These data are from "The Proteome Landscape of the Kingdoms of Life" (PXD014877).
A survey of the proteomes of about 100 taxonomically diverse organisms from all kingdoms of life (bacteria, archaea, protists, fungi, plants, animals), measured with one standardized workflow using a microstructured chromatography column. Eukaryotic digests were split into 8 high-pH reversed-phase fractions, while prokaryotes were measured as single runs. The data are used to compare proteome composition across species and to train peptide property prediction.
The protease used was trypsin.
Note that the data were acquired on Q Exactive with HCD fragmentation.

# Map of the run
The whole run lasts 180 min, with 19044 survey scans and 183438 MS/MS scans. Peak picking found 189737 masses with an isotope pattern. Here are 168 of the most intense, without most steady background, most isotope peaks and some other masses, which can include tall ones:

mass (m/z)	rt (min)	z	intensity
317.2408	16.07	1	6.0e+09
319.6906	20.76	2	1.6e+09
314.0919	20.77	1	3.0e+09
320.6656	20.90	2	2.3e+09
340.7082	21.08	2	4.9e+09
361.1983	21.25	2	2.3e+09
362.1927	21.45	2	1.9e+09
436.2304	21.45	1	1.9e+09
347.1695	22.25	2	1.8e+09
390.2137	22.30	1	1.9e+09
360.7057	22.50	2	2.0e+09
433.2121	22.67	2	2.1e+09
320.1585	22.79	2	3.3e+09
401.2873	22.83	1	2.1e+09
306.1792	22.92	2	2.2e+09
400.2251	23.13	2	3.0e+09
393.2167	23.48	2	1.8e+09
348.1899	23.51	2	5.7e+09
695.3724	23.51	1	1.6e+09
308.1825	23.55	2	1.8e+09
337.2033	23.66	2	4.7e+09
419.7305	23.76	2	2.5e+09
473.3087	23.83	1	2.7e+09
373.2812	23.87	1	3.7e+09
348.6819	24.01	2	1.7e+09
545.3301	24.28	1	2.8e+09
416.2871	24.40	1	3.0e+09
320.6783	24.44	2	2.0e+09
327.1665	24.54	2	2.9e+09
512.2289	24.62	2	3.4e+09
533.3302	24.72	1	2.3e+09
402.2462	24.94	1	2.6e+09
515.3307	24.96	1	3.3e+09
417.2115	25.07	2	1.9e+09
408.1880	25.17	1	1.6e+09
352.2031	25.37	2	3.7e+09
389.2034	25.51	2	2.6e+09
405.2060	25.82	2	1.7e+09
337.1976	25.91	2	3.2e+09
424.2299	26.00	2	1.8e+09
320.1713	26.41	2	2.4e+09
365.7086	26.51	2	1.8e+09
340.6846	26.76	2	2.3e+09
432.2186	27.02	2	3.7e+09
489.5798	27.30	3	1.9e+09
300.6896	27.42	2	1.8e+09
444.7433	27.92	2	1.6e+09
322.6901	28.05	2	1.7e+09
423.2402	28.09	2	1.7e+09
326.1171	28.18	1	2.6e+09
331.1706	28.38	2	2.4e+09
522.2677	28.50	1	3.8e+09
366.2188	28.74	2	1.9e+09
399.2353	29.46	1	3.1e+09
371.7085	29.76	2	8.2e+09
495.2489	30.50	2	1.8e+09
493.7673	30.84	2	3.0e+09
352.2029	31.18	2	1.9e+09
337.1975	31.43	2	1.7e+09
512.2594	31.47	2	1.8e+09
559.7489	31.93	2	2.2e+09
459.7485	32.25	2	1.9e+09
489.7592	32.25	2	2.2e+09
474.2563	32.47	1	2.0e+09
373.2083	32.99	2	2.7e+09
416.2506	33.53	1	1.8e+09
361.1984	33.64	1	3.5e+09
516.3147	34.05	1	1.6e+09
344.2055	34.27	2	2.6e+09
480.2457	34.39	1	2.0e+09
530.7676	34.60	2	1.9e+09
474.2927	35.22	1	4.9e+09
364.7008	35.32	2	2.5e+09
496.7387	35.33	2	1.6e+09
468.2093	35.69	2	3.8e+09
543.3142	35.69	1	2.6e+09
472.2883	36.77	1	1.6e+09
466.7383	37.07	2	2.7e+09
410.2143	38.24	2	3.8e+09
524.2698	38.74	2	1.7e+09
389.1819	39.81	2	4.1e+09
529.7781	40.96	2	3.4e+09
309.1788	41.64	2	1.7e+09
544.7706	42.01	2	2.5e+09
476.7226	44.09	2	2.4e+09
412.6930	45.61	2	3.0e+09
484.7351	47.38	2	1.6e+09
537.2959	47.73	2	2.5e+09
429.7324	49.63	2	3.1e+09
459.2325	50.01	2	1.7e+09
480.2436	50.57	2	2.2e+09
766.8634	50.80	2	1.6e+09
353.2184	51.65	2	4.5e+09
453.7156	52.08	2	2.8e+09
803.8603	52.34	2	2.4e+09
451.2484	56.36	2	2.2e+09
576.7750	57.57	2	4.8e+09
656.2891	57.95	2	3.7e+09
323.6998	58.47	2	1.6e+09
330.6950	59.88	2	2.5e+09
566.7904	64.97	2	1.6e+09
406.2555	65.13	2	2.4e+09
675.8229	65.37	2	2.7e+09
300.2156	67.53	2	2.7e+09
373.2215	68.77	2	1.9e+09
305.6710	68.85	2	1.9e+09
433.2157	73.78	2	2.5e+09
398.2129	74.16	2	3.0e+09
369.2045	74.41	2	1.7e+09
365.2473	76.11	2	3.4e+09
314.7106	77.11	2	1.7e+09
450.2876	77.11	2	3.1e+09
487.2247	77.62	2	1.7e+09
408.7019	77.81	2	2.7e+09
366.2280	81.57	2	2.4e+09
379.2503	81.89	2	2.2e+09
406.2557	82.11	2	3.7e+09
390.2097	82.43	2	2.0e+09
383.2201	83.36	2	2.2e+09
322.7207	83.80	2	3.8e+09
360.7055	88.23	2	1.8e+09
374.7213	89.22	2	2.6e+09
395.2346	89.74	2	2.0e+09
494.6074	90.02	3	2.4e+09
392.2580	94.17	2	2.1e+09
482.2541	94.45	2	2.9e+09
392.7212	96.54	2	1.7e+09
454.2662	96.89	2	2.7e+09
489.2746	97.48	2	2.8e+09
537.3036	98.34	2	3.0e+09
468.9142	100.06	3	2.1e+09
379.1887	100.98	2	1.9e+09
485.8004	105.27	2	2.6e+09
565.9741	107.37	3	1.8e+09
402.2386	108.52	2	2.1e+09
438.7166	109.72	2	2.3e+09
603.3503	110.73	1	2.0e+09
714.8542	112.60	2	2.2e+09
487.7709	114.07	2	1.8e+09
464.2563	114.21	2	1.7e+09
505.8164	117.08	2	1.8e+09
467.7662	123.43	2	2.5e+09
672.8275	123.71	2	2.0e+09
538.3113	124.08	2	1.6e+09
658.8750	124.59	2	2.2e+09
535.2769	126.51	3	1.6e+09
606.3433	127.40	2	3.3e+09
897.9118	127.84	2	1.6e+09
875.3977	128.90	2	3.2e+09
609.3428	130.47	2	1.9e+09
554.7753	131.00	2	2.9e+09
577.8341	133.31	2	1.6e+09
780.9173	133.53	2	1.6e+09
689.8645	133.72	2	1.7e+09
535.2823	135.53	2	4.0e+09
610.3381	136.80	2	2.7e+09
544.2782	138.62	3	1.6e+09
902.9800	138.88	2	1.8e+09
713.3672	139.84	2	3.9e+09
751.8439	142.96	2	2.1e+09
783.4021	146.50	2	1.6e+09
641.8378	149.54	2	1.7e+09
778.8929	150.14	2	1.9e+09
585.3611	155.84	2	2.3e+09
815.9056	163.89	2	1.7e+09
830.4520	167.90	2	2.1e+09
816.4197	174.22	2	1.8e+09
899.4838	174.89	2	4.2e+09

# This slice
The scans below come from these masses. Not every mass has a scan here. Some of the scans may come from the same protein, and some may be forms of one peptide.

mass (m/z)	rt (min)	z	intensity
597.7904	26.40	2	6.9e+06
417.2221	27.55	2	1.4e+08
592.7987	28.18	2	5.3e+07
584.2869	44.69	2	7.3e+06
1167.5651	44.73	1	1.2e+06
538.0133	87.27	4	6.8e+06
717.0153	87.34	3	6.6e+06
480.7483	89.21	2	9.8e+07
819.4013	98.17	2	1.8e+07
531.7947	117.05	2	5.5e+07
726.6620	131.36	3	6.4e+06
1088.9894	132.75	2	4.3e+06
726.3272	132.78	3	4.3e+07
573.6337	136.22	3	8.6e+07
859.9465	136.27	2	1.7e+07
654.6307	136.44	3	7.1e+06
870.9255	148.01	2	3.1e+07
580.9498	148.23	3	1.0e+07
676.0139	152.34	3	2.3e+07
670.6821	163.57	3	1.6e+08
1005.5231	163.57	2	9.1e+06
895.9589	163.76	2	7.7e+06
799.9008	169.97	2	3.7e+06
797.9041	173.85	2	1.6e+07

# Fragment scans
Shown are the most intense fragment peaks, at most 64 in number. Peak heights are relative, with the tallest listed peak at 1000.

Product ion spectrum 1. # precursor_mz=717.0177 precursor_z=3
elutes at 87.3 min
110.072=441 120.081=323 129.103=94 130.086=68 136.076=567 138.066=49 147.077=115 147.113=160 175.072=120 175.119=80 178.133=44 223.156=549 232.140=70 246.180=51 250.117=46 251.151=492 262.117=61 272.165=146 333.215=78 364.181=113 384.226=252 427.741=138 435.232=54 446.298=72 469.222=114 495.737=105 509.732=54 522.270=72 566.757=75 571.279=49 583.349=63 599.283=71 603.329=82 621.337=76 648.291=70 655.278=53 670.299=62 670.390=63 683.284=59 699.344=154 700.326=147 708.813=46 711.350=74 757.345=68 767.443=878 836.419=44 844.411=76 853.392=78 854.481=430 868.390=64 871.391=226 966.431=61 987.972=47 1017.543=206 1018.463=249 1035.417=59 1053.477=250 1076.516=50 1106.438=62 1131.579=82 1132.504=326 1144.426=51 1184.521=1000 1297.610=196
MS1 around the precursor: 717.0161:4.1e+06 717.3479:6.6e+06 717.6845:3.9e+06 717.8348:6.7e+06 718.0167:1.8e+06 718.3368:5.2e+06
Fragment ions: y1 +K 147.113 | y2 +V 246.180 | y3 +S 333.215 | y4 +L 446.298 | y5 +H 583.349 | y6 +S 670.390 | y7 +P 767.443 | y7^2+ 384.226 | y8 +S 854.481 | y8^2+ 427.741 | y9 +Y 1017.543 | y10 +N 1131.579 | y15^2+ 844.411 | y18^2+ +SSL 987.972 | b2 +SS 175.072 | b6 599.283 | b8 +AS 757.345 | b9 +N 871.391 | b10 +F 1018.463 | b10^2+ 509.732 | b11 +N 1132.504 | b11^2+ 566.757 | b12^2+ +Y 648.291 | y1-18 129.103 | y1-17 130.086 | b9-18 853.392 | b13-17^2+ 683.284 | a2 147.077 | parent-17^3+ 711.350 | int. PSHLS 522.270 | int. PSHLSV 621.337 | immonium H 110.072 | immonium F 120.081 | immonium Y 136.076
Candidate sequences:
1. SSSSLHASNFNYSPSHLSVK - 0.99
Further peaks fit a co-eluting peptide: HIMGQNVADYMR, 2+, precursor 717.83. Ions: y1 175.119 | b2 251.151 | y3 469.222 | y9 1053.477 | y10 1184.521 | y11 1297.610

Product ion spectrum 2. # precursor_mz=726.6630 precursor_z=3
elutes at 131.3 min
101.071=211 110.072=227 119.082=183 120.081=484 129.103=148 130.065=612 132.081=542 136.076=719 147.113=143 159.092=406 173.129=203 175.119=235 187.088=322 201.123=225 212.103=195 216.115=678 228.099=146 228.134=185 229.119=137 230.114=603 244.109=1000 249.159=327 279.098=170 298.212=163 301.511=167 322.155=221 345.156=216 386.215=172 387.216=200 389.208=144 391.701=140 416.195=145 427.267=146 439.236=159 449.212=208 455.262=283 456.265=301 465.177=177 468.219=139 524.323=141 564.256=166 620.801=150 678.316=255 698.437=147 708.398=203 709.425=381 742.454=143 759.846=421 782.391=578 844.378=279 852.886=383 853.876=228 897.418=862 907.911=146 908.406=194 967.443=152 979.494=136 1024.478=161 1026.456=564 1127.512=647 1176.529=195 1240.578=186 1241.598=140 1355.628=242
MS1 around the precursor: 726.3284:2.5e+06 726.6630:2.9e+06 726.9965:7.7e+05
Fragment ions: y5 468.219 | y8 +GTR 782.391 | y8^2+ 391.701 | y9 +D 897.418 | y9^2+ 449.212 | y10 +E 1026.456 | y11 +T 1127.512 | y11^2+ 564.256 | y12 +L 1240.578 | y12^2+ 620.801 | y13 +D 1355.628 | y13^2+ 678.316 | y14^2+ +Y 759.846 | y15^2+ +W 852.886 | y17^2+ +TQ 967.443 | b2 +GW 244.109 | b3 +T 345.156 | y15-17^2+ 844.378 | y16-18^2+ 907.911 | y16-17^2+ 908.406 | a2 216.115 | int. DL-28 201.123 | int. TQ-18 212.103 | int. DL 229.119 | int. TQ 230.114 | int. YD 279.098 | int. WTQ 416.195 | int. WYD 465.177 | immonium Q 101.071 | immonium H 110.072 | immonium Y 136.076 | immonium W 159.092
Candidate sequences:
1. GWTQWYDLTEDGTRPHGAS via the M+1 peak - 0.99

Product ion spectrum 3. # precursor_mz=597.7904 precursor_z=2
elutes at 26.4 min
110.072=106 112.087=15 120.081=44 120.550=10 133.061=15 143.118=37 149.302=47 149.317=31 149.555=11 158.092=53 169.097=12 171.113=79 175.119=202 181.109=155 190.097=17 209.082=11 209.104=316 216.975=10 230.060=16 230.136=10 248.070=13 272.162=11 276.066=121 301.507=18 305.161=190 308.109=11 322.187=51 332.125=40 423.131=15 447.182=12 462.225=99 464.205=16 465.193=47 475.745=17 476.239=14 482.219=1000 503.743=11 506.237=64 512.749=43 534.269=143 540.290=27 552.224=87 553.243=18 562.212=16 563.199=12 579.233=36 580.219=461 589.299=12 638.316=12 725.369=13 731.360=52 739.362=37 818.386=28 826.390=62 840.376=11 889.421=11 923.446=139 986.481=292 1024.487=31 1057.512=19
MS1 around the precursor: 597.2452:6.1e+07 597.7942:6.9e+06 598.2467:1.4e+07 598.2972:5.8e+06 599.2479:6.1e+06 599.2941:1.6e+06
Fragment ions: y4 464.205 | y7 +PVA 731.360 | y8 +S 818.386 | y9 +A 889.421 | y10 +P 986.481 | y11 +A 1057.512 | b2 +HA 209.104 | a2 181.109 | immonium H 110.072
Candidate sequences:
1. HAPASPVADSDK - 0.99

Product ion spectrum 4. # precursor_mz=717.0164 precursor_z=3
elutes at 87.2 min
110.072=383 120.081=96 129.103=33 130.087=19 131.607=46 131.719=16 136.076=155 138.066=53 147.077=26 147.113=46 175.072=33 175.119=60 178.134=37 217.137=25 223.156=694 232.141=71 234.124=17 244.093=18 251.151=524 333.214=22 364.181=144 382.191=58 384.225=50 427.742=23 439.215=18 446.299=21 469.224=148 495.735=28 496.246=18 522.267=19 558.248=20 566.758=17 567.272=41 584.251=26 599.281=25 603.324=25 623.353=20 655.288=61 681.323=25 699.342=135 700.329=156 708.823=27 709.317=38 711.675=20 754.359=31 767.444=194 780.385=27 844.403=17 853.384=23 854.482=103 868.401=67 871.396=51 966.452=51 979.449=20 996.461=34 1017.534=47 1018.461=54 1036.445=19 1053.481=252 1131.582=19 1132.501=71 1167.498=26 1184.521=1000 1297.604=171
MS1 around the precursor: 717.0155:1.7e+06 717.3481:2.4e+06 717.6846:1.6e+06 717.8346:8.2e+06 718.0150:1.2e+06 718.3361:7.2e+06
The same precursor as scan 1 and at about the same time. Shared peaks include scan 1's y3, y4, y7, y7^2+, y8, y8^2+, y9 and y10.
Fragment ions: y1 +K 147.113 | y3 +SV 333.214 | y4 +L 446.299 | y7 +PSH 767.444 | y7^2+ 384.225 | y8 +S 854.482 | y8^2+ 427.742 | y9 +Y 1017.534 | y10 +N 1131.582 | b2 +SS 175.072 | b6 599.281 | b9 +ASN 871.396 | b10 +F 1018.461 | b11 +N 1132.501 | b11^2+ 566.758 | y1-18 129.103 | y1-17 130.087 | b3-18 244.093 | b9-18 853.384 | b11-17^2+ 558.248 | a2 147.077 | int. PSHLS 522.267 | immonium H 110.072 | immonium F 120.081 | immonium Y 136.076
Candidate sequences:
1. SSSSLHASNFNYSPSHLSVK - 0.99
Further peaks fit a co-eluting peptide: HIMGQNVADYMR, 2+, precursor 717.83. Ions: y1 175.119 | b2 251.151 | b3 382.191 | b4 439.215 | y3 469.224 | b5 567.272 | y4 584.251 | y5 655.288 | y6 754.359 | b7 780.385 | y7 868.401 | b9 966.452 | y8 996.461 | y9 1053.481 | y10 1184.521 | y11 1297.604

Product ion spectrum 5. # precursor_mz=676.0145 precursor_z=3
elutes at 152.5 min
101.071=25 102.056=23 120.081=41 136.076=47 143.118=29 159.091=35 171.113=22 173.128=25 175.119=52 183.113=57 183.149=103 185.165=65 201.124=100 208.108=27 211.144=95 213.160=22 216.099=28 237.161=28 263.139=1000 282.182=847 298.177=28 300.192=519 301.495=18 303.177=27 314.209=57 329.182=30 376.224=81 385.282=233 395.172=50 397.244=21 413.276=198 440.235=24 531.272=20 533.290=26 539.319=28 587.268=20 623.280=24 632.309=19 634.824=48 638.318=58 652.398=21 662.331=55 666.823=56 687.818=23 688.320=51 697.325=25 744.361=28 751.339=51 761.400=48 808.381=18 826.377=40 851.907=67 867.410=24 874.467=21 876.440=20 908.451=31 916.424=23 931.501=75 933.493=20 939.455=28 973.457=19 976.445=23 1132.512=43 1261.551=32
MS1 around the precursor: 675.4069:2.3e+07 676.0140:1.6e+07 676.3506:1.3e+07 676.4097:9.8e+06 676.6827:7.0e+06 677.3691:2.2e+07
Fragment ions: y1 +R 175.119 | y2 +Q 303.177 | y3 +H 440.235 | y4 +M[Oxidation] 587.268 | y5 +T 688.320 | y7 +DL 916.424 | y9 +SE 1132.512 | y10 +E 1261.551 | y11^2+ +L 687.818 | y12^2+ +L 744.361 | y13^2+ +Q 808.381 | y14^2+ +S 851.907 | y15^2+ +L 908.451 | y16^3+ +P 638.318 | b2 +LP 211.144 | b5 +LSQ 539.319 | b6 +L 652.398 | a2 183.149 | immonium Q 101.071 | immonium E 102.056
Candidate sequences:
1. LPLSQLLESEDLTM[Oxidation]HQR - 0.90

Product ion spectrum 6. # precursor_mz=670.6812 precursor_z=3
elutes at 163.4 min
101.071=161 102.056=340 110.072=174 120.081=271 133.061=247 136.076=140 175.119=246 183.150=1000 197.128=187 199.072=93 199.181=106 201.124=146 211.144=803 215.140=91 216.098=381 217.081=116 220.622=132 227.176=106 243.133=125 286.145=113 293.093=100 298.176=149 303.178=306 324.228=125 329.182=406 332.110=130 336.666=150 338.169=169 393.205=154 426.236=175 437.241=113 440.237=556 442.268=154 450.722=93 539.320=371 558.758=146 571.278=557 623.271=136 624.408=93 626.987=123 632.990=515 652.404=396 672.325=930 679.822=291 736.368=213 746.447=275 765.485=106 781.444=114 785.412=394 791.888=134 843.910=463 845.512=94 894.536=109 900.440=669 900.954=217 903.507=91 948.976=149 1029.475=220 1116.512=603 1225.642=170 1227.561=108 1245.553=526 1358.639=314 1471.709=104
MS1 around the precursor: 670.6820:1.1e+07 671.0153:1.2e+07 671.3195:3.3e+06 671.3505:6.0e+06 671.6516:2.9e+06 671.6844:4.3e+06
Against scan 5, this peptide measures about 16.00 Da lighter. The peaks in common include scan 5's b2, b5, b6, y1, y2 and y3. Shifted by that mass: scan 5's y4 to 571.278, y5 to 672.325, y7 to 900.440, y9 to 1116.512, y10 to 1245.553.
Fragment ions: y1 +R 175.119 | y2 +Q 303.178 | y3 +H 440.237 | y3^2+ 220.622 | y4 +M 571.278 | y4^2+ 286.145 | y5 +T 672.325 | y5^2+ 336.666 | y6 +L 785.412 | y6^2+ 393.205 | y7 +D 900.440 | y7^2+ 450.722 | y8 +E 1029.475 | y9 +S 1116.512 | y9^2+ 558.758 | y10 +E 1245.553 | y11 +L 1358.639 | y11^2+ 679.822 | y12 +L 1471.709 | y12^2+ 736.368 | y14^2+ +SQ 843.910 | y16^2+ +PL 948.976 | y16^3+ 632.990 | b2 +LP 211.144 | b3 +L 324.228 | b5 +SQ 539.320 | b6 +L 652.404 | b7 +L 765.485 | b8 +E 894.536 | b11 +SED 1225.642 | y13-17^2+ 791.888 | a2 183.150 | a6 624.408 | int. LT-18 197.128 | int. ES-18 199.072 | int. LL-28 199.181 | int. LS 201.124 | int. LT 215.140 | int. SQ 216.098 | int. ES 217.081 | int. LL 227.176 | int. LE 243.133 | int. PLS 298.176 | int. LSQ 329.182 | int. SED 332.110 | int. PLSQ 426.236 | int. LSQL 442.268 | immonium Q 101.071 | immonium E 102.056 | immonium H 110.072
Candidate sequences:
1. LPLSQLLESEDLTMHQR - 0.99

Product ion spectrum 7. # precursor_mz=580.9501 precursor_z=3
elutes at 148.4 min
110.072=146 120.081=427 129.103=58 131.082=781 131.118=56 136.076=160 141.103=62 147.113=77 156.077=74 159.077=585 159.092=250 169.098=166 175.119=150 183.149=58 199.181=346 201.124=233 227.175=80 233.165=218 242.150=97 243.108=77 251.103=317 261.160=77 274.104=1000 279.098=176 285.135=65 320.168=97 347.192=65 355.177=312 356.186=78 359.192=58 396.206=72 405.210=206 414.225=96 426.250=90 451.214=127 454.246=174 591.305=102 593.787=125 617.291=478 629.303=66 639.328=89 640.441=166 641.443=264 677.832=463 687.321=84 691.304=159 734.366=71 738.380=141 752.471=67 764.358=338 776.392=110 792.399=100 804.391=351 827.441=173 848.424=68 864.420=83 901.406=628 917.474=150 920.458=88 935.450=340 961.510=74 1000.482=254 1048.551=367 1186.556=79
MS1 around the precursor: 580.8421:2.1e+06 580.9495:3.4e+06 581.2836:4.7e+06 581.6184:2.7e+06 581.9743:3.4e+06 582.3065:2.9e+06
Fragment ions: y1 +R 175.119 | y3 +TE 405.210 | y5 +PD 617.291 | y6 +F 764.358 | y7^2+ +H 451.214 | y8 +V 1000.482 | y9 +W 1186.556 | y9^2+ 593.787 | y10^2+ +A 629.303 | y11^2+ +P 677.832 | y12^2+ +L 734.366 | b2 +SA 159.077 | b3 +D 274.104 | a2 131.082 | int. PA-28 141.103 | int. PA 169.098 | int. HF 285.135 | int. PAW 355.177 | int. PAWV 454.246 | int. PAWVH 591.305 | immonium H 110.072 | immonium F 120.081 | immonium W 159.092
Candidate sequences:
1. SADLPAWVHFPDTER - 0.99

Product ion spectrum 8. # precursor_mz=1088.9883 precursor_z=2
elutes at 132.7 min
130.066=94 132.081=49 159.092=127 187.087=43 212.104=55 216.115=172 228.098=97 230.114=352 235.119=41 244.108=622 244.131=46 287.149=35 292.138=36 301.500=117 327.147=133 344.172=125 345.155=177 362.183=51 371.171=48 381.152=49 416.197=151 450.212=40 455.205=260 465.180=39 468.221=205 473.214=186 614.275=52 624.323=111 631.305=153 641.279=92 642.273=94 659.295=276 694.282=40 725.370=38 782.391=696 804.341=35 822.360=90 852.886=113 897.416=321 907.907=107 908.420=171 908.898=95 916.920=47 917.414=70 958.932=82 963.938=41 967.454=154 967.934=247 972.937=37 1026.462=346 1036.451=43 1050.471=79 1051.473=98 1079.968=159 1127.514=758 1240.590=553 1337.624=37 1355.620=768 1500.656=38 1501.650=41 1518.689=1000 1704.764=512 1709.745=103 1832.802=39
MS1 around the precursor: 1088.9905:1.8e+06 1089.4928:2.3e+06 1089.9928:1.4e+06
Fragment ions: y4 371.171 | y5 +P 468.221 | y6 +R 624.323 | y7 +T 725.370 | y8 +G 782.391 | y9 +D 897.416 | y10 +E 1026.462 | y11 +T 1127.514 | y12 +L 1240.590 | y13 +D 1355.620 | y14 +Y 1518.689 | y15 +W 1704.764 | y15^2+ 852.886 | y16 +Q 1832.802 | y16^2+ 916.920 | y17^2+ +T 967.454 | b2 +GW 244.108 | b3 +T 345.155 | b4 +Q 473.214 | b5 +W 659.295 | b6 +Y 822.360 | b8 +DL 1050.471 | b14 1709.745 | y5-18 450.212 | y13-18 1337.624 | y14-18 1500.656 | y14-17 1501.650 | y16-18^2+ 907.907 | y17-17^2+ 958.932 | y18-18^2+ 1051.473 | b3-18 327.147 | b4-18 455.205 | b5-18 641.279 | b5-17 642.273 | b6-18 804.341 | b16-17^2+ 963.938 | a2 216.115 | parent-18^2+ 1079.968 | int. TQ-18 212.104 | int. TQ 230.114 | int. PH 235.119 | int. PHG 292.138 | int. WYD 465.180 | immonium W 159.092 | y16^2+ M+1 917.414
Candidate sequences:
1. GWTQWYDLTEDGTRPHGAS - 0.99

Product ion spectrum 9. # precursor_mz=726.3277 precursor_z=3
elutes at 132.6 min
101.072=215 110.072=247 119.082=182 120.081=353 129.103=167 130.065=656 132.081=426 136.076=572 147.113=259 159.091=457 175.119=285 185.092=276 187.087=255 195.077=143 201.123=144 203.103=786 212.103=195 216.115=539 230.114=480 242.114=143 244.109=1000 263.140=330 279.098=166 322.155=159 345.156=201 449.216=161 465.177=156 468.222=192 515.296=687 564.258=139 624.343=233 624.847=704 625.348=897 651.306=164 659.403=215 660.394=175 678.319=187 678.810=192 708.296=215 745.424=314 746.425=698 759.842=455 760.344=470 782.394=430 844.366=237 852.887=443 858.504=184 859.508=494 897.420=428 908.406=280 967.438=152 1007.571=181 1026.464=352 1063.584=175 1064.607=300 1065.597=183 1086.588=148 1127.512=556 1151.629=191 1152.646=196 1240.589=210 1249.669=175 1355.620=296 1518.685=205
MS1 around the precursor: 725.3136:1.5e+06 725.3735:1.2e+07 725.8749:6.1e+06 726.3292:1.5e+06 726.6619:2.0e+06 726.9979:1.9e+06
Same neutral mass as scan 8, in a different charge state and at about the same time. Recurring here: scan 8's y9, y10, y11, y12, y13, y14, y15^2+ and y17^2+.
Fragment ions: y5 468.222 | y8 +GTR 782.394 | y9 +D 897.420 | y9^2+ 449.216 | y10 +E 1026.464 | y11 +T 1127.512 | y11^2+ 564.258 | y12 +L 1240.589 | y13 +D 1355.620 | y13^2+ 678.319 | y14 +Y 1518.685 | y14^2+ 759.842 | y15^2+ +W 852.887 | y17^2+ +TQ 967.438 | b2 +GW 244.109 | b3 +T 345.156 | y15-17^2+ 844.366 | y16-17^2+ 908.406 | a2 216.115 | int. WYD 465.177 | immonium Q 101.072 | immonium H 110.072 | immonium Y 136.076 | immonium W 159.091 | y14^2+ M+1 760.344
Candidate sequences:
1. GWTQWYDLTEDGTRPHGAS - 0.99

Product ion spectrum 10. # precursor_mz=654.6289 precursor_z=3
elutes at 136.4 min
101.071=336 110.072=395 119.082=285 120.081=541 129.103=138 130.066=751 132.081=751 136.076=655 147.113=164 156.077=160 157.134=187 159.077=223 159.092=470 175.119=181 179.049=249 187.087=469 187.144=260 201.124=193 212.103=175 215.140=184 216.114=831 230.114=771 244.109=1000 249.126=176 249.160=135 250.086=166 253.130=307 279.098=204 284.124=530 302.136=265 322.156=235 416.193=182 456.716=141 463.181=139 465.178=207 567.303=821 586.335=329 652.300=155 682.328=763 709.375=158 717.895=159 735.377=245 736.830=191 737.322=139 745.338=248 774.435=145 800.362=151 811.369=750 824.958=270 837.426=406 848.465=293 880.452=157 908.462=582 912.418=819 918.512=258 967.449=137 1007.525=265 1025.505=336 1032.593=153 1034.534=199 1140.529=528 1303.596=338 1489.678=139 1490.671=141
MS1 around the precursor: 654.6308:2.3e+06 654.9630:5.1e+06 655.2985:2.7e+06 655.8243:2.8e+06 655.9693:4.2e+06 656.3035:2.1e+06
Relative to scan 9, the neutral mass is about 215.10 Da lighter. Shared peaks include scan 9's b2. Moved by the same mass: scan 9's y5 to 253.130 (y2 here), y8 to 567.303 (y5 here), y9 to 682.328 (y6 here), y10 to 811.369 (y7 here), y11 to 912.418 (y8 here).
Fragment ions: y1 +H 156.077 | y2 +P 253.130 | y5 +GTR 567.303 | y6 +D 682.328 | y7 +E 811.369 | y8 +T 912.418 | y8^2+ 456.716 | y9 +L 1025.505 | y10 +D 1140.529 | y11 +Y 1303.596 | y11^2+ 652.300 | y12 +W 1489.678 | y12^2+ 745.338 | b2 +GW 244.109 | y12-17^2+ 736.830 | y13-18^2+ 800.362 | a2 216.114 | int. GT 159.077 | int. LT-28 187.144 | int. TQ-18 212.103 | int. LT 215.140 | int. TQ 230.114 | int. YD 279.098 | int. WTQ 416.193 | int. WYD 465.178 | immonium Q 101.071 | immonium H 110.072 | immonium Y 136.076 | immonium W 159.092 | y12 M+1 1490.671
Candidate sequences:
1. GWTQWYDLTEDGTRPH - 0.99

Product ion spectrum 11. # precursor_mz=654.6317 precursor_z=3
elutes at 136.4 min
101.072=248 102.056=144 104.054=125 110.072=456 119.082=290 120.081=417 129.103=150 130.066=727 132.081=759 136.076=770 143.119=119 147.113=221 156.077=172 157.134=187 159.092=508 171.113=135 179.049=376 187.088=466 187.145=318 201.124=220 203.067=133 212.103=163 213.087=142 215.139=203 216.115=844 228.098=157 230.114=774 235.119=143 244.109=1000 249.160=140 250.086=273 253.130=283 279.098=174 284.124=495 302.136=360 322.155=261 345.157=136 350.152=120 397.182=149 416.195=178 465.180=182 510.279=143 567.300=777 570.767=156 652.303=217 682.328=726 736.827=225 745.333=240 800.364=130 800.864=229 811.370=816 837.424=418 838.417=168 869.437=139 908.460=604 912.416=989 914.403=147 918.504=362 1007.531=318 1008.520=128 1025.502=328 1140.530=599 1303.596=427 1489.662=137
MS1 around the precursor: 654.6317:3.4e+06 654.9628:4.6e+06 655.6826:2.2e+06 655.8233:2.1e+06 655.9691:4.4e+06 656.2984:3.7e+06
Same precursor as scan 10 and at about the same time. Recurring here: scan 10's y7, y8, y9, y10, y11, y11^2+, y12 and y12^2+.
Fragment ions: y1 +H 156.077 | y2 +P 253.130 | y4 +TR 510.279 | y5 +G 567.300 | y6 +D 682.328 | y7 +E 811.370 | y8 +T 912.416 | y9 +L 1025.502 | y10 +D 1140.530 | y10^2+ 570.767 | y11 +Y 1303.596 | y11^2+ 652.303 | y12 +W 1489.662 | y12^2+ 745.333 | b2 +GW 244.109 | b3 +T 345.157 | y2-18 235.119 | y7-18^2+ 397.182 | y12-17^2+ 736.827 | y13-18^2+ 800.364 | y13-17^2+ 800.864 | a2 216.115 | int. LT-28 187.145 | int. TQ-18 212.103 | int. LT 215.139 | int. TQ 230.114 | int. YD 279.098 | int. WY-28 322.155 | int. WY 350.152 | int. WTQ 416.195 | int. WYD 465.180 | immonium Q 101.072 | immonium E 102.056 | immonium H 110.072 | immonium Y 136.076 | immonium W 159.092
Candidate sequences:
1. GWTQWYDLTEDGTRPH - 0.99

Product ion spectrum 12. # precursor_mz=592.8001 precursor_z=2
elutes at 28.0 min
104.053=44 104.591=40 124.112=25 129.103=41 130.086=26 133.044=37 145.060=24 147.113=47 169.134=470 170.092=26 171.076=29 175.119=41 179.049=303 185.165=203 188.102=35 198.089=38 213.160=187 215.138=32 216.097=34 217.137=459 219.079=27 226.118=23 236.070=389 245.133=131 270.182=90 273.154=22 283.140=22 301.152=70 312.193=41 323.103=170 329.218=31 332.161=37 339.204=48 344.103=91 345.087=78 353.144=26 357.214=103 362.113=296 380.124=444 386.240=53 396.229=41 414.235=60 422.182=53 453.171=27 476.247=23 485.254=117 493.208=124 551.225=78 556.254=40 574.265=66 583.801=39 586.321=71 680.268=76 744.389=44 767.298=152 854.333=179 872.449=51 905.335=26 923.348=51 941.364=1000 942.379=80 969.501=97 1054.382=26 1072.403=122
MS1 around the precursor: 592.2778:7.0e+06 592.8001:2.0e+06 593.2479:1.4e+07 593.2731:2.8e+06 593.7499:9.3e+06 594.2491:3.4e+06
Fragment ions: y1 +K 147.113 | y6 586.321 | y8 +GT 744.389 | y10 +GA 872.449 | y11 +P 969.501 | y11^2+ 485.254 | b2 +QS 216.097 | y1-18 129.103 | y1-17 130.086 | y11-18^2+ 476.247 | b2-18 198.089 | b4-17 353.144 | a2 188.102
Candidate sequences:
1. QSPGAGTPAAAEK - 0.90
Further peaks fit a co-eluting peptide: LMSSSEESC[Carbamidomethyl]R, 2+, precursor 593.25. Ions: y1 175.119 | b2 245.133 | b3 332.161 | y3 422.182 | y4 551.225 | y5 680.268 | y6 767.298 | y7 854.333 | y8 941.364 | y9 1072.403

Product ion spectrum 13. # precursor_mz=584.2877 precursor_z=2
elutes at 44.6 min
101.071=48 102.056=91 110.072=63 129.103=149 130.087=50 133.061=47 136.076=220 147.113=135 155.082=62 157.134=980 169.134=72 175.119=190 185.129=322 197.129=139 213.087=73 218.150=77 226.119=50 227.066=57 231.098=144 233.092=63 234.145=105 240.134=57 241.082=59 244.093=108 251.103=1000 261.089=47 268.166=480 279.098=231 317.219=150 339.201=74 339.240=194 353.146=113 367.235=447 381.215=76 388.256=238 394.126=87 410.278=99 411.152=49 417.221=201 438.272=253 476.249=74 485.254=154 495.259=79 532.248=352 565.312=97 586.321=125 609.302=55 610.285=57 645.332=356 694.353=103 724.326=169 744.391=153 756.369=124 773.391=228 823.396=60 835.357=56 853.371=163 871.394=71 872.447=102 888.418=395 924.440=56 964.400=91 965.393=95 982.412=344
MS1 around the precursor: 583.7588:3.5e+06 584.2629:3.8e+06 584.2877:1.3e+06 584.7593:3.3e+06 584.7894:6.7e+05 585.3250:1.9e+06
Compared with scan 12, the neutral mass is about 17.02 Da lighter. The peaks in common include scan 12's y1, y6, y8, y10 and y11^2+.
Fragment ions: y1 +K 147.113 | y6 586.321 | y8 +GT 744.391 | y10 +GA 872.447 | y11^2+ +P 485.254 | b4 353.146 | y1-18 129.103 | y1-17 130.087 | y11-18^2+ 476.249 | b3-17 279.098 | immonium Q 101.071 | immonium E 102.056
Candidate sequences:
1. [Gln->pyro-Glu]-QSPGAGTPAAAEK - 0.90
Further peaks fit a co-eluting peptide: DYDQLDNQR, 2+, precursor 583.76. Ions: y1 175.119 | b3 394.126 | y3 417.221 | y4 532.248 | y5 645.332 | y6 773.391 | y7 888.418

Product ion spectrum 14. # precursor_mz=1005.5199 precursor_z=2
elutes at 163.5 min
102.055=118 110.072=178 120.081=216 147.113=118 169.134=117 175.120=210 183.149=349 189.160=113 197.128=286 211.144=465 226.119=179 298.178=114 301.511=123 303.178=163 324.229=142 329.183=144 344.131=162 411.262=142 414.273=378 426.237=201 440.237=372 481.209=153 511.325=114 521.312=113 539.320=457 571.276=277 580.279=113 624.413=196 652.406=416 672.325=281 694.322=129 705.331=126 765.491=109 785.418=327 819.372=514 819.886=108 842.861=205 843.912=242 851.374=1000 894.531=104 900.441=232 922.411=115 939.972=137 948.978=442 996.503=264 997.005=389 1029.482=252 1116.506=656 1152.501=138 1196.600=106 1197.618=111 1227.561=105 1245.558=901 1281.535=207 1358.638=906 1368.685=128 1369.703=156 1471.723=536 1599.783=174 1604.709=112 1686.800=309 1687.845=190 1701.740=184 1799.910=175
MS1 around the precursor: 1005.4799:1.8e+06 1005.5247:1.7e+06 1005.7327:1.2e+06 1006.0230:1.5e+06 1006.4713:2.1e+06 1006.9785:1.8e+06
Same neutral mass as scan 6, at another charge and at about the same time. Recurring here: that scan's y7, y8, y9, y10, y11, y12, y14^2+ and y16^2+.
Fragment ions: y1 +R 175.120 | y2 +Q 303.178 | y3 +H 440.237 | y4 +M 571.276 | y5 +T 672.325 | y6 +L 785.418 | y7 +D 900.441 | y8 +E 1029.482 | y9 +S 1116.506 | y10 +E 1245.558 | y11 +L 1358.638 | y12 +L 1471.723 | y13 +Q 1599.783 | y14 +S 1686.800 | y14^2+ 843.912 | y15 +L 1799.910 | y16^2+ +P 948.978 | b2 +LP 211.144 | b3 +L 324.229 | b4 +S 411.262 | b5 +Q 539.320 | b6 +L 652.406 | b7 +L 765.491 | b8 +E 894.531 | y16-18^2+ 939.972 | b5-18 521.312 | a2 183.149 | a5 511.325 | a6 624.413 | parent-17^2+ 997.005 | int. PLS 298.178 | int. LSQ 329.183 | int. PLSQ 426.237 | immonium E 102.055 | immonium H 110.072
Candidate sequences:
1. LPLSQLLESEDLTMHQR - 0.99

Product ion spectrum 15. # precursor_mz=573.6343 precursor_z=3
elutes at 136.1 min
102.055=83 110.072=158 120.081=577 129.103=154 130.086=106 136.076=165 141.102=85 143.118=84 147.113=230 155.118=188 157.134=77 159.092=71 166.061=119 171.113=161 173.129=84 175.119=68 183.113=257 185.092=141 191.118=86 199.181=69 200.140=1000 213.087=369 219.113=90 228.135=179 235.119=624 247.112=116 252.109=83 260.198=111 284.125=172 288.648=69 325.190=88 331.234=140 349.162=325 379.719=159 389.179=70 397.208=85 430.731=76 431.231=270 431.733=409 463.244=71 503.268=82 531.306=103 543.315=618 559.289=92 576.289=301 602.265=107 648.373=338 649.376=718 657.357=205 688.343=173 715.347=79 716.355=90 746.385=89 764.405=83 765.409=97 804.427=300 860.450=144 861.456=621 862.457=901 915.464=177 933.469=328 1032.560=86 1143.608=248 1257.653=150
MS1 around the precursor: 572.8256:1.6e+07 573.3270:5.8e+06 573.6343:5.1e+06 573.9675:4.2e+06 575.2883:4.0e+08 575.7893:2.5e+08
Fragment ions: y1 +K 147.113 | y2 +L 260.198 | y3 +A 331.234 | y5 +PD 543.315 | y6 +N 657.357 | y7 +F 804.427 | y8 +E 933.469 | y10 +PL 1143.608 | y11 +N 1257.653 | y13^2+ +PH 746.385 | b2 +NL 228.135 | b3 +P 325.190 | b5 +HN 576.289 | b5^2+ 288.648 | b8 +PLE 915.464 | y1-18 129.103 | y1-17 130.086 | a2 200.140 | int. PDA 284.125 | int. PHN 349.162 | int. PDAL 397.208 | int. PHNPLE 688.343 | immonium E 102.055 | immonium H 110.072 | immonium F 120.081
Candidate sequences:
1. NLPHNPLEFNPDALK - 0.99

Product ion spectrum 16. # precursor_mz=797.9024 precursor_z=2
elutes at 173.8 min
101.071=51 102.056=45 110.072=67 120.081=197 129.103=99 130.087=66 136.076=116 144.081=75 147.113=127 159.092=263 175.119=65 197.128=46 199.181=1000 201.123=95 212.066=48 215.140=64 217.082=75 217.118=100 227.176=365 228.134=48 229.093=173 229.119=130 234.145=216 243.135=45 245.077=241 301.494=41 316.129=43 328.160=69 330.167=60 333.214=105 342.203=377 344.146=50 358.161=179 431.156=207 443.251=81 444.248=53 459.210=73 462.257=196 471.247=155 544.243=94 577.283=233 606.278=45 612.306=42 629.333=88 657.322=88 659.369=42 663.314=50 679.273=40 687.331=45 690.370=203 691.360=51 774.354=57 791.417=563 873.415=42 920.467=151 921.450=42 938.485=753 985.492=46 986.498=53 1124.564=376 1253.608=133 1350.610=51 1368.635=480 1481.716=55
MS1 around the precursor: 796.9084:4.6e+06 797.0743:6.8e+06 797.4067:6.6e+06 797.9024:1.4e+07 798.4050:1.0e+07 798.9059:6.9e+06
Fragment ions: y1 +K 147.113 | y2 +S 234.145 | y3 +V 333.214 | y4 +E 462.257 | y5 +D 577.283 | y6 +L 690.370 | y7 +T 791.417 | y8 +F 938.485 | y9 +W 1124.564 | y10 +E 1253.608 | y11 +D 1368.635 | y12 +L 1481.716 | b2 +LL 227.176 | b3 +D 342.203 | b4 +E 471.247 | b5 +W 657.322 | y1-18 129.103 | y1-17 130.087 | y2-17 217.118 | y4-18 444.248 | y8-18 920.467 | y8-17 921.450 | a2 199.181 | a4 443.251 | a5 629.333 | int. TL-18 197.128 | int. LD-28 201.123 | int. TL 215.140 | int. DE-28 217.082 | int. LD 229.119 | int. DE 245.077 | int. EW 316.129 | int. TLD 330.167 | int. DEV 344.146 | int. LDE 358.161 | int. DEW 431.156 | int. TLDE 459.210 | int. LDEW 544.243 | immonium E 102.056 | immonium F 120.081 | immonium W 159.092
Candidate sequences:
1. LLDEWFTLDEVSK - 0.99

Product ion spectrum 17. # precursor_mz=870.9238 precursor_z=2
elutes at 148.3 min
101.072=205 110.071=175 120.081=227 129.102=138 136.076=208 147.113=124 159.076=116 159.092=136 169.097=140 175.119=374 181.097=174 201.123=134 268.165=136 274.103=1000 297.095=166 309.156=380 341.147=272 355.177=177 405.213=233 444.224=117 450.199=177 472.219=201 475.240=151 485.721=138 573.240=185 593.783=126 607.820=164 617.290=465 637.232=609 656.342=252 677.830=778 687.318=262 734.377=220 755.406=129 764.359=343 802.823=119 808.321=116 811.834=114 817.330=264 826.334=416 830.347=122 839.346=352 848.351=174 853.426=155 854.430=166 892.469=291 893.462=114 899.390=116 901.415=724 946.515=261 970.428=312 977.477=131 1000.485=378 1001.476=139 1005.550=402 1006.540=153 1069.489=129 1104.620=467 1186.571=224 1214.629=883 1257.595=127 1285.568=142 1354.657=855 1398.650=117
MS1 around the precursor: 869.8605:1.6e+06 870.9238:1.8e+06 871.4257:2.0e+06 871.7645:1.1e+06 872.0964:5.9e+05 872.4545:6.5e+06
Same neutral mass as scan 7, at another charge and at about the same time. The peaks in common include scan 7's y3, y5, y6, y8, y9, y9^2+, y11^2+ and y12^2+.
Fragment ions: y1 +R 175.119 | y3 +TE 405.213 | y5 +PD 617.290 | y6 +F 764.359 | y7 +H 901.415 | y8 +V 1000.485 | y9 +W 1186.571 | y9^2+ 593.783 | y10 +A 1257.595 | y11 +P 1354.657 | y11^2+ 677.830 | y12^2+ +L 734.377 | b2 +SA 159.076 | b3 +D 274.103 | b9 977.477 | int. PAW 355.177 | immonium H 110.071 | immonium F 120.081 | immonium W 159.092
Candidate sequences:
1. SADLPAWVHFPDTER - 0.99

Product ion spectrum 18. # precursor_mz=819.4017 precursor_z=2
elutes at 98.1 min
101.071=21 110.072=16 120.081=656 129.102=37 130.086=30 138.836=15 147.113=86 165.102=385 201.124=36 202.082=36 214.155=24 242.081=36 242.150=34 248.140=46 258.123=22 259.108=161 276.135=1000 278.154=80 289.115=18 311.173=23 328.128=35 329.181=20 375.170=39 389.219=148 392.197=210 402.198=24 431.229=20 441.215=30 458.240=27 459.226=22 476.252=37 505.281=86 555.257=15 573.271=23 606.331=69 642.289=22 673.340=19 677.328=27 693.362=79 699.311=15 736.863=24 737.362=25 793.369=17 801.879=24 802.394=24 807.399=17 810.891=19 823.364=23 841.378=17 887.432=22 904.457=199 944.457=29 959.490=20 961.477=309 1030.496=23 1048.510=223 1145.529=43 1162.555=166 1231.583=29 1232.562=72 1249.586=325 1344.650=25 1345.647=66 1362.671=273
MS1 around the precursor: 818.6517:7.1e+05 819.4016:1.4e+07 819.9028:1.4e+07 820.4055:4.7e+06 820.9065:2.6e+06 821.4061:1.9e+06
Fragment ions: y1 +K 147.113 | y2 +M 278.154 | y3 +N 392.197 | y4 +I 505.281 | y5 +T 606.331 | y6 +S 693.362 | y7 +N 807.399 | y8 +P 904.457 | y9 +G 961.477 | y10 +S 1048.510 | y11 +N 1162.555 | y12 +S 1249.586 | y13 +L 1362.671 | b2 +FQ 276.135 | b3 +L 389.219 | b4 +S 476.252 | b6 +NS 677.328 | y1-18 129.102 | y1-17 130.086 | y3-17 375.170 | y8-17 887.432 | y9-17 944.457 | y10-18 1030.496 | y11-17 1145.529 | y12-18 1231.583 | y12-17 1232.562 | y13-18 1344.650 | y13-17 1345.647 | y14-18^2+ 736.863 | y14-17^2+ 737.362 | b2-18 258.123 | b2-17 259.108 | b4-18 458.240 | b4-17 459.226 | b5-17 573.271 | a2 248.140 | parent-17^2+ 810.891 | int. LS 201.124 | int. SN 202.082 | int. QL-28 214.155 | int. QL 242.150 | int. SNS 289.115 | int. QLS-18 311.173 | int. QLS 329.181 | int. LSNS 402.198 | immonium Q 101.071 | immonium F 120.081
Candidate sequences:
1. FQLSNSGPNSTINMK - 0.99

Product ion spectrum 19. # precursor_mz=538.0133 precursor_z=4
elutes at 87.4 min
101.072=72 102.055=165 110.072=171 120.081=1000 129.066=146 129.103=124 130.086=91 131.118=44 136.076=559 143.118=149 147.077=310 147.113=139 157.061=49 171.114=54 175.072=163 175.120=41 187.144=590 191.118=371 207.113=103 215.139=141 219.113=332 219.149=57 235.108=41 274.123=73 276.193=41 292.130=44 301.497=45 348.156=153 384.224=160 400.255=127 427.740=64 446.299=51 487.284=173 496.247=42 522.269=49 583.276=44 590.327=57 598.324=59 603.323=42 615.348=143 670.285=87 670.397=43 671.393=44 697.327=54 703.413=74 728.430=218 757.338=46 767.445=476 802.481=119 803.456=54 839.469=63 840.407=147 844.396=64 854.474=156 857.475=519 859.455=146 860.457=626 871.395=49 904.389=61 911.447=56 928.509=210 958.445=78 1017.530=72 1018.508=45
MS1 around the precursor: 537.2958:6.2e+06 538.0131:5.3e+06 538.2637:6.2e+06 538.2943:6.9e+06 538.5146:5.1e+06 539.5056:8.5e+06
The same neutral mass as scan 4, at another charge and at about the same time. The peaks in common include that scan's b9, y1, y4, y7, y7^2+, y8, y8^2+ and y9.
Fragment ions: y1 +K 147.113 | y4 +LSV 446.299 | y6 +SH 670.397 | y7 +P 767.445 | y7^2+ 384.224 | y8 +S 854.474 | y8^2+ 427.740 | y9 +Y 1017.530 | b2 +SS 175.072 | b9 871.395 | y1-18 129.103 | y1-17 130.086 | y4-17^2+ 215.139 | b2-18 157.061 | a2 147.077 | int. YSP 348.156 | int. PSHLS 522.269 | immonium H 110.072 | immonium F 120.081 | immonium Y 136.076
Candidate sequences:
1. SSSSLHASNFNYSPSHLSVK - 0.90

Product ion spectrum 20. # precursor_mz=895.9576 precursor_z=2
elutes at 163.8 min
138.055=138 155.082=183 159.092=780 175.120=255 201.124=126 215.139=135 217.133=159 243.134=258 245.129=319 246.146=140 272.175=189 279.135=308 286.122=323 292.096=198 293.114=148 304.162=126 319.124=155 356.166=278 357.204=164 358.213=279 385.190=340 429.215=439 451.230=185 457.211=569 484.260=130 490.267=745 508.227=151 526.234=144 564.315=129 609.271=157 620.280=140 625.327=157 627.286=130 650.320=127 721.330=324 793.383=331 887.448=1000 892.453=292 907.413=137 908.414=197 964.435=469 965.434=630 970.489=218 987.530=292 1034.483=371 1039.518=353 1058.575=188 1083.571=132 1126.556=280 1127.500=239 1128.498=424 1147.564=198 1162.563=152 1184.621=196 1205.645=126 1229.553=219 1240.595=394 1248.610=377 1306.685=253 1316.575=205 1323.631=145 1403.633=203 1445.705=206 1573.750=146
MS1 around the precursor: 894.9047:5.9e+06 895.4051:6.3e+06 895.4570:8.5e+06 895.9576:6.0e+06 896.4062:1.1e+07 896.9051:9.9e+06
Fragment ions: y8 887.448 | y9 +M[Oxidation] 1034.483 | y10 +L 1147.564 | y11 +T 1248.610 | b2 +LE 243.134 | b3 +W 429.215 | y9-64 970.489 | y10-64 1083.571 | y11-64 1184.621 | b5-18 625.327 | a2 215.139 | immonium W 159.092
Candidate sequences:
1. LEWLTLM[Oxidation]PTAENLDK via the M+1 peak - 0.90

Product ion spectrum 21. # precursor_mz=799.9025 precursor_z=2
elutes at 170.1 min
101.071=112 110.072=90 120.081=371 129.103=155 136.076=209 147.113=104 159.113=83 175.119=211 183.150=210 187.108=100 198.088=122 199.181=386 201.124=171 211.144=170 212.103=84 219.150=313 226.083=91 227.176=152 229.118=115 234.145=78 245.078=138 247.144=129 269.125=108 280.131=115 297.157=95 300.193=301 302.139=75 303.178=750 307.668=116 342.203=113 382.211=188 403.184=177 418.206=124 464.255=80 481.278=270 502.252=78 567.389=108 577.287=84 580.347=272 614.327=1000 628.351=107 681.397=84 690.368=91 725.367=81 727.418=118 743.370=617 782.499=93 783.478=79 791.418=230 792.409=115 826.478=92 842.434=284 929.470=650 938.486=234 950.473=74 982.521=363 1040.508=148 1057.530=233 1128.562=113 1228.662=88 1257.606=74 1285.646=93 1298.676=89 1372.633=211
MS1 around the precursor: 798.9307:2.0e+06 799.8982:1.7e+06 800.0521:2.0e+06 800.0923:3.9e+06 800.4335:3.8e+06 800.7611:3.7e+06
Relative to scan 16, this peptide measures about 4.00 Da heavier. Shared peaks include that scan's b2, b3, y1, y2, y5, y6, y7 and y8. Shifted by that mass: that scan's y9 to 1128.562, y10 to 1257.606, y11 to 1372.633.
Fragment ions: y1 +K 147.113 | y2 +S 234.145 | y5 +DEV 577.287 | y6 +L 690.368 | y7 +T 791.418 | y8 +F 938.486 | y9 +W[Trp->Kynurenin] 1128.562 | y10 +E 1257.606 | y11 +D 1372.633 | y12^2+ +L 743.370 | b2 +LL 227.176 | b3 +D 342.203 | y1-18 129.103 | a2 199.181 | immonium F 120.081
Candidate sequences:
1. LLDEW[Trp->Kynurenin]FTLDEVSK - 0.90

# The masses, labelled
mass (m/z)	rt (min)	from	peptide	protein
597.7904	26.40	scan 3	HAPASPVADSDK	ESYT2
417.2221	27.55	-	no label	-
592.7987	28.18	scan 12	QSPGAGTPAAAEK	ESYT2
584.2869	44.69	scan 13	[Gln->pyro-Glu]-QSPGAGTPAAAEK	ESYT2
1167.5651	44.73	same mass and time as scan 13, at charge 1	[Gln->pyro-Glu]-QSPGAGTPAAAEK	ESYT2
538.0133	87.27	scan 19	SSSSLHASNFNYSPSHLSVK	ESYT2
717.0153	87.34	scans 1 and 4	SSSSLHASNFNYSPSHLSVK	ESYT2
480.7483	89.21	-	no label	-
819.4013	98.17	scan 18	FQLSNSGPNSTINMK	ESYT2
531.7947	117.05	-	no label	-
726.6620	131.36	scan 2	GWTQWYDLTEDGTRPHGAS via the M+1 peak	ESYT2
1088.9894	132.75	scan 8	GWTQWYDLTEDGTRPHGAS	ESYT2
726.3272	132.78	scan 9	GWTQWYDLTEDGTRPHGAS	ESYT2
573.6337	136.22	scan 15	NLPHNPLEFNPDALK	ESYT2
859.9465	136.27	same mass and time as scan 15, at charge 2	NLPHNPLEFNPDALK	ESYT2
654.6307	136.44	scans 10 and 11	GWTQWYDLTEDGTRPH	ESYT2
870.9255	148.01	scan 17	SADLPAWVHFPDTER	ESYT2
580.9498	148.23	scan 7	SADLPAWVHFPDTER	ESYT2
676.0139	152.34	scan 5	LPLSQLLESEDLTM[Oxidation]HQR	ESYT2
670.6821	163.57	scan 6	LPLSQLLESEDLTMHQR	ESYT2
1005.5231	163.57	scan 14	LPLSQLLESEDLTMHQR	ESYT2
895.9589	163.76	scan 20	LEWLTLM[Oxidation]PTAENLDK via the M+1 peak	ESYT2
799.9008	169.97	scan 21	LLDEW[Trp->Kynurenin]FTLDEVSK	ESYT2
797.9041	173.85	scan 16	LLDEWFTLDEVSK	ESYT2

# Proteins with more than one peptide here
- Scans 1, 2, 3, 4, 5, 6, 7, 8, 9, 10, 11, 12, 13, 14, 15, 16, 17, 18, 19, 20 and 21: 11 peptides of Extended synaptotagmin 2 (ESYT2, A0A1D5P2W2). These scans cover residues 8-20, 112-126, 416-428, 435-449, 479-493, 571-602, 654-665, 689-708 and 861-879 of its 879 residues.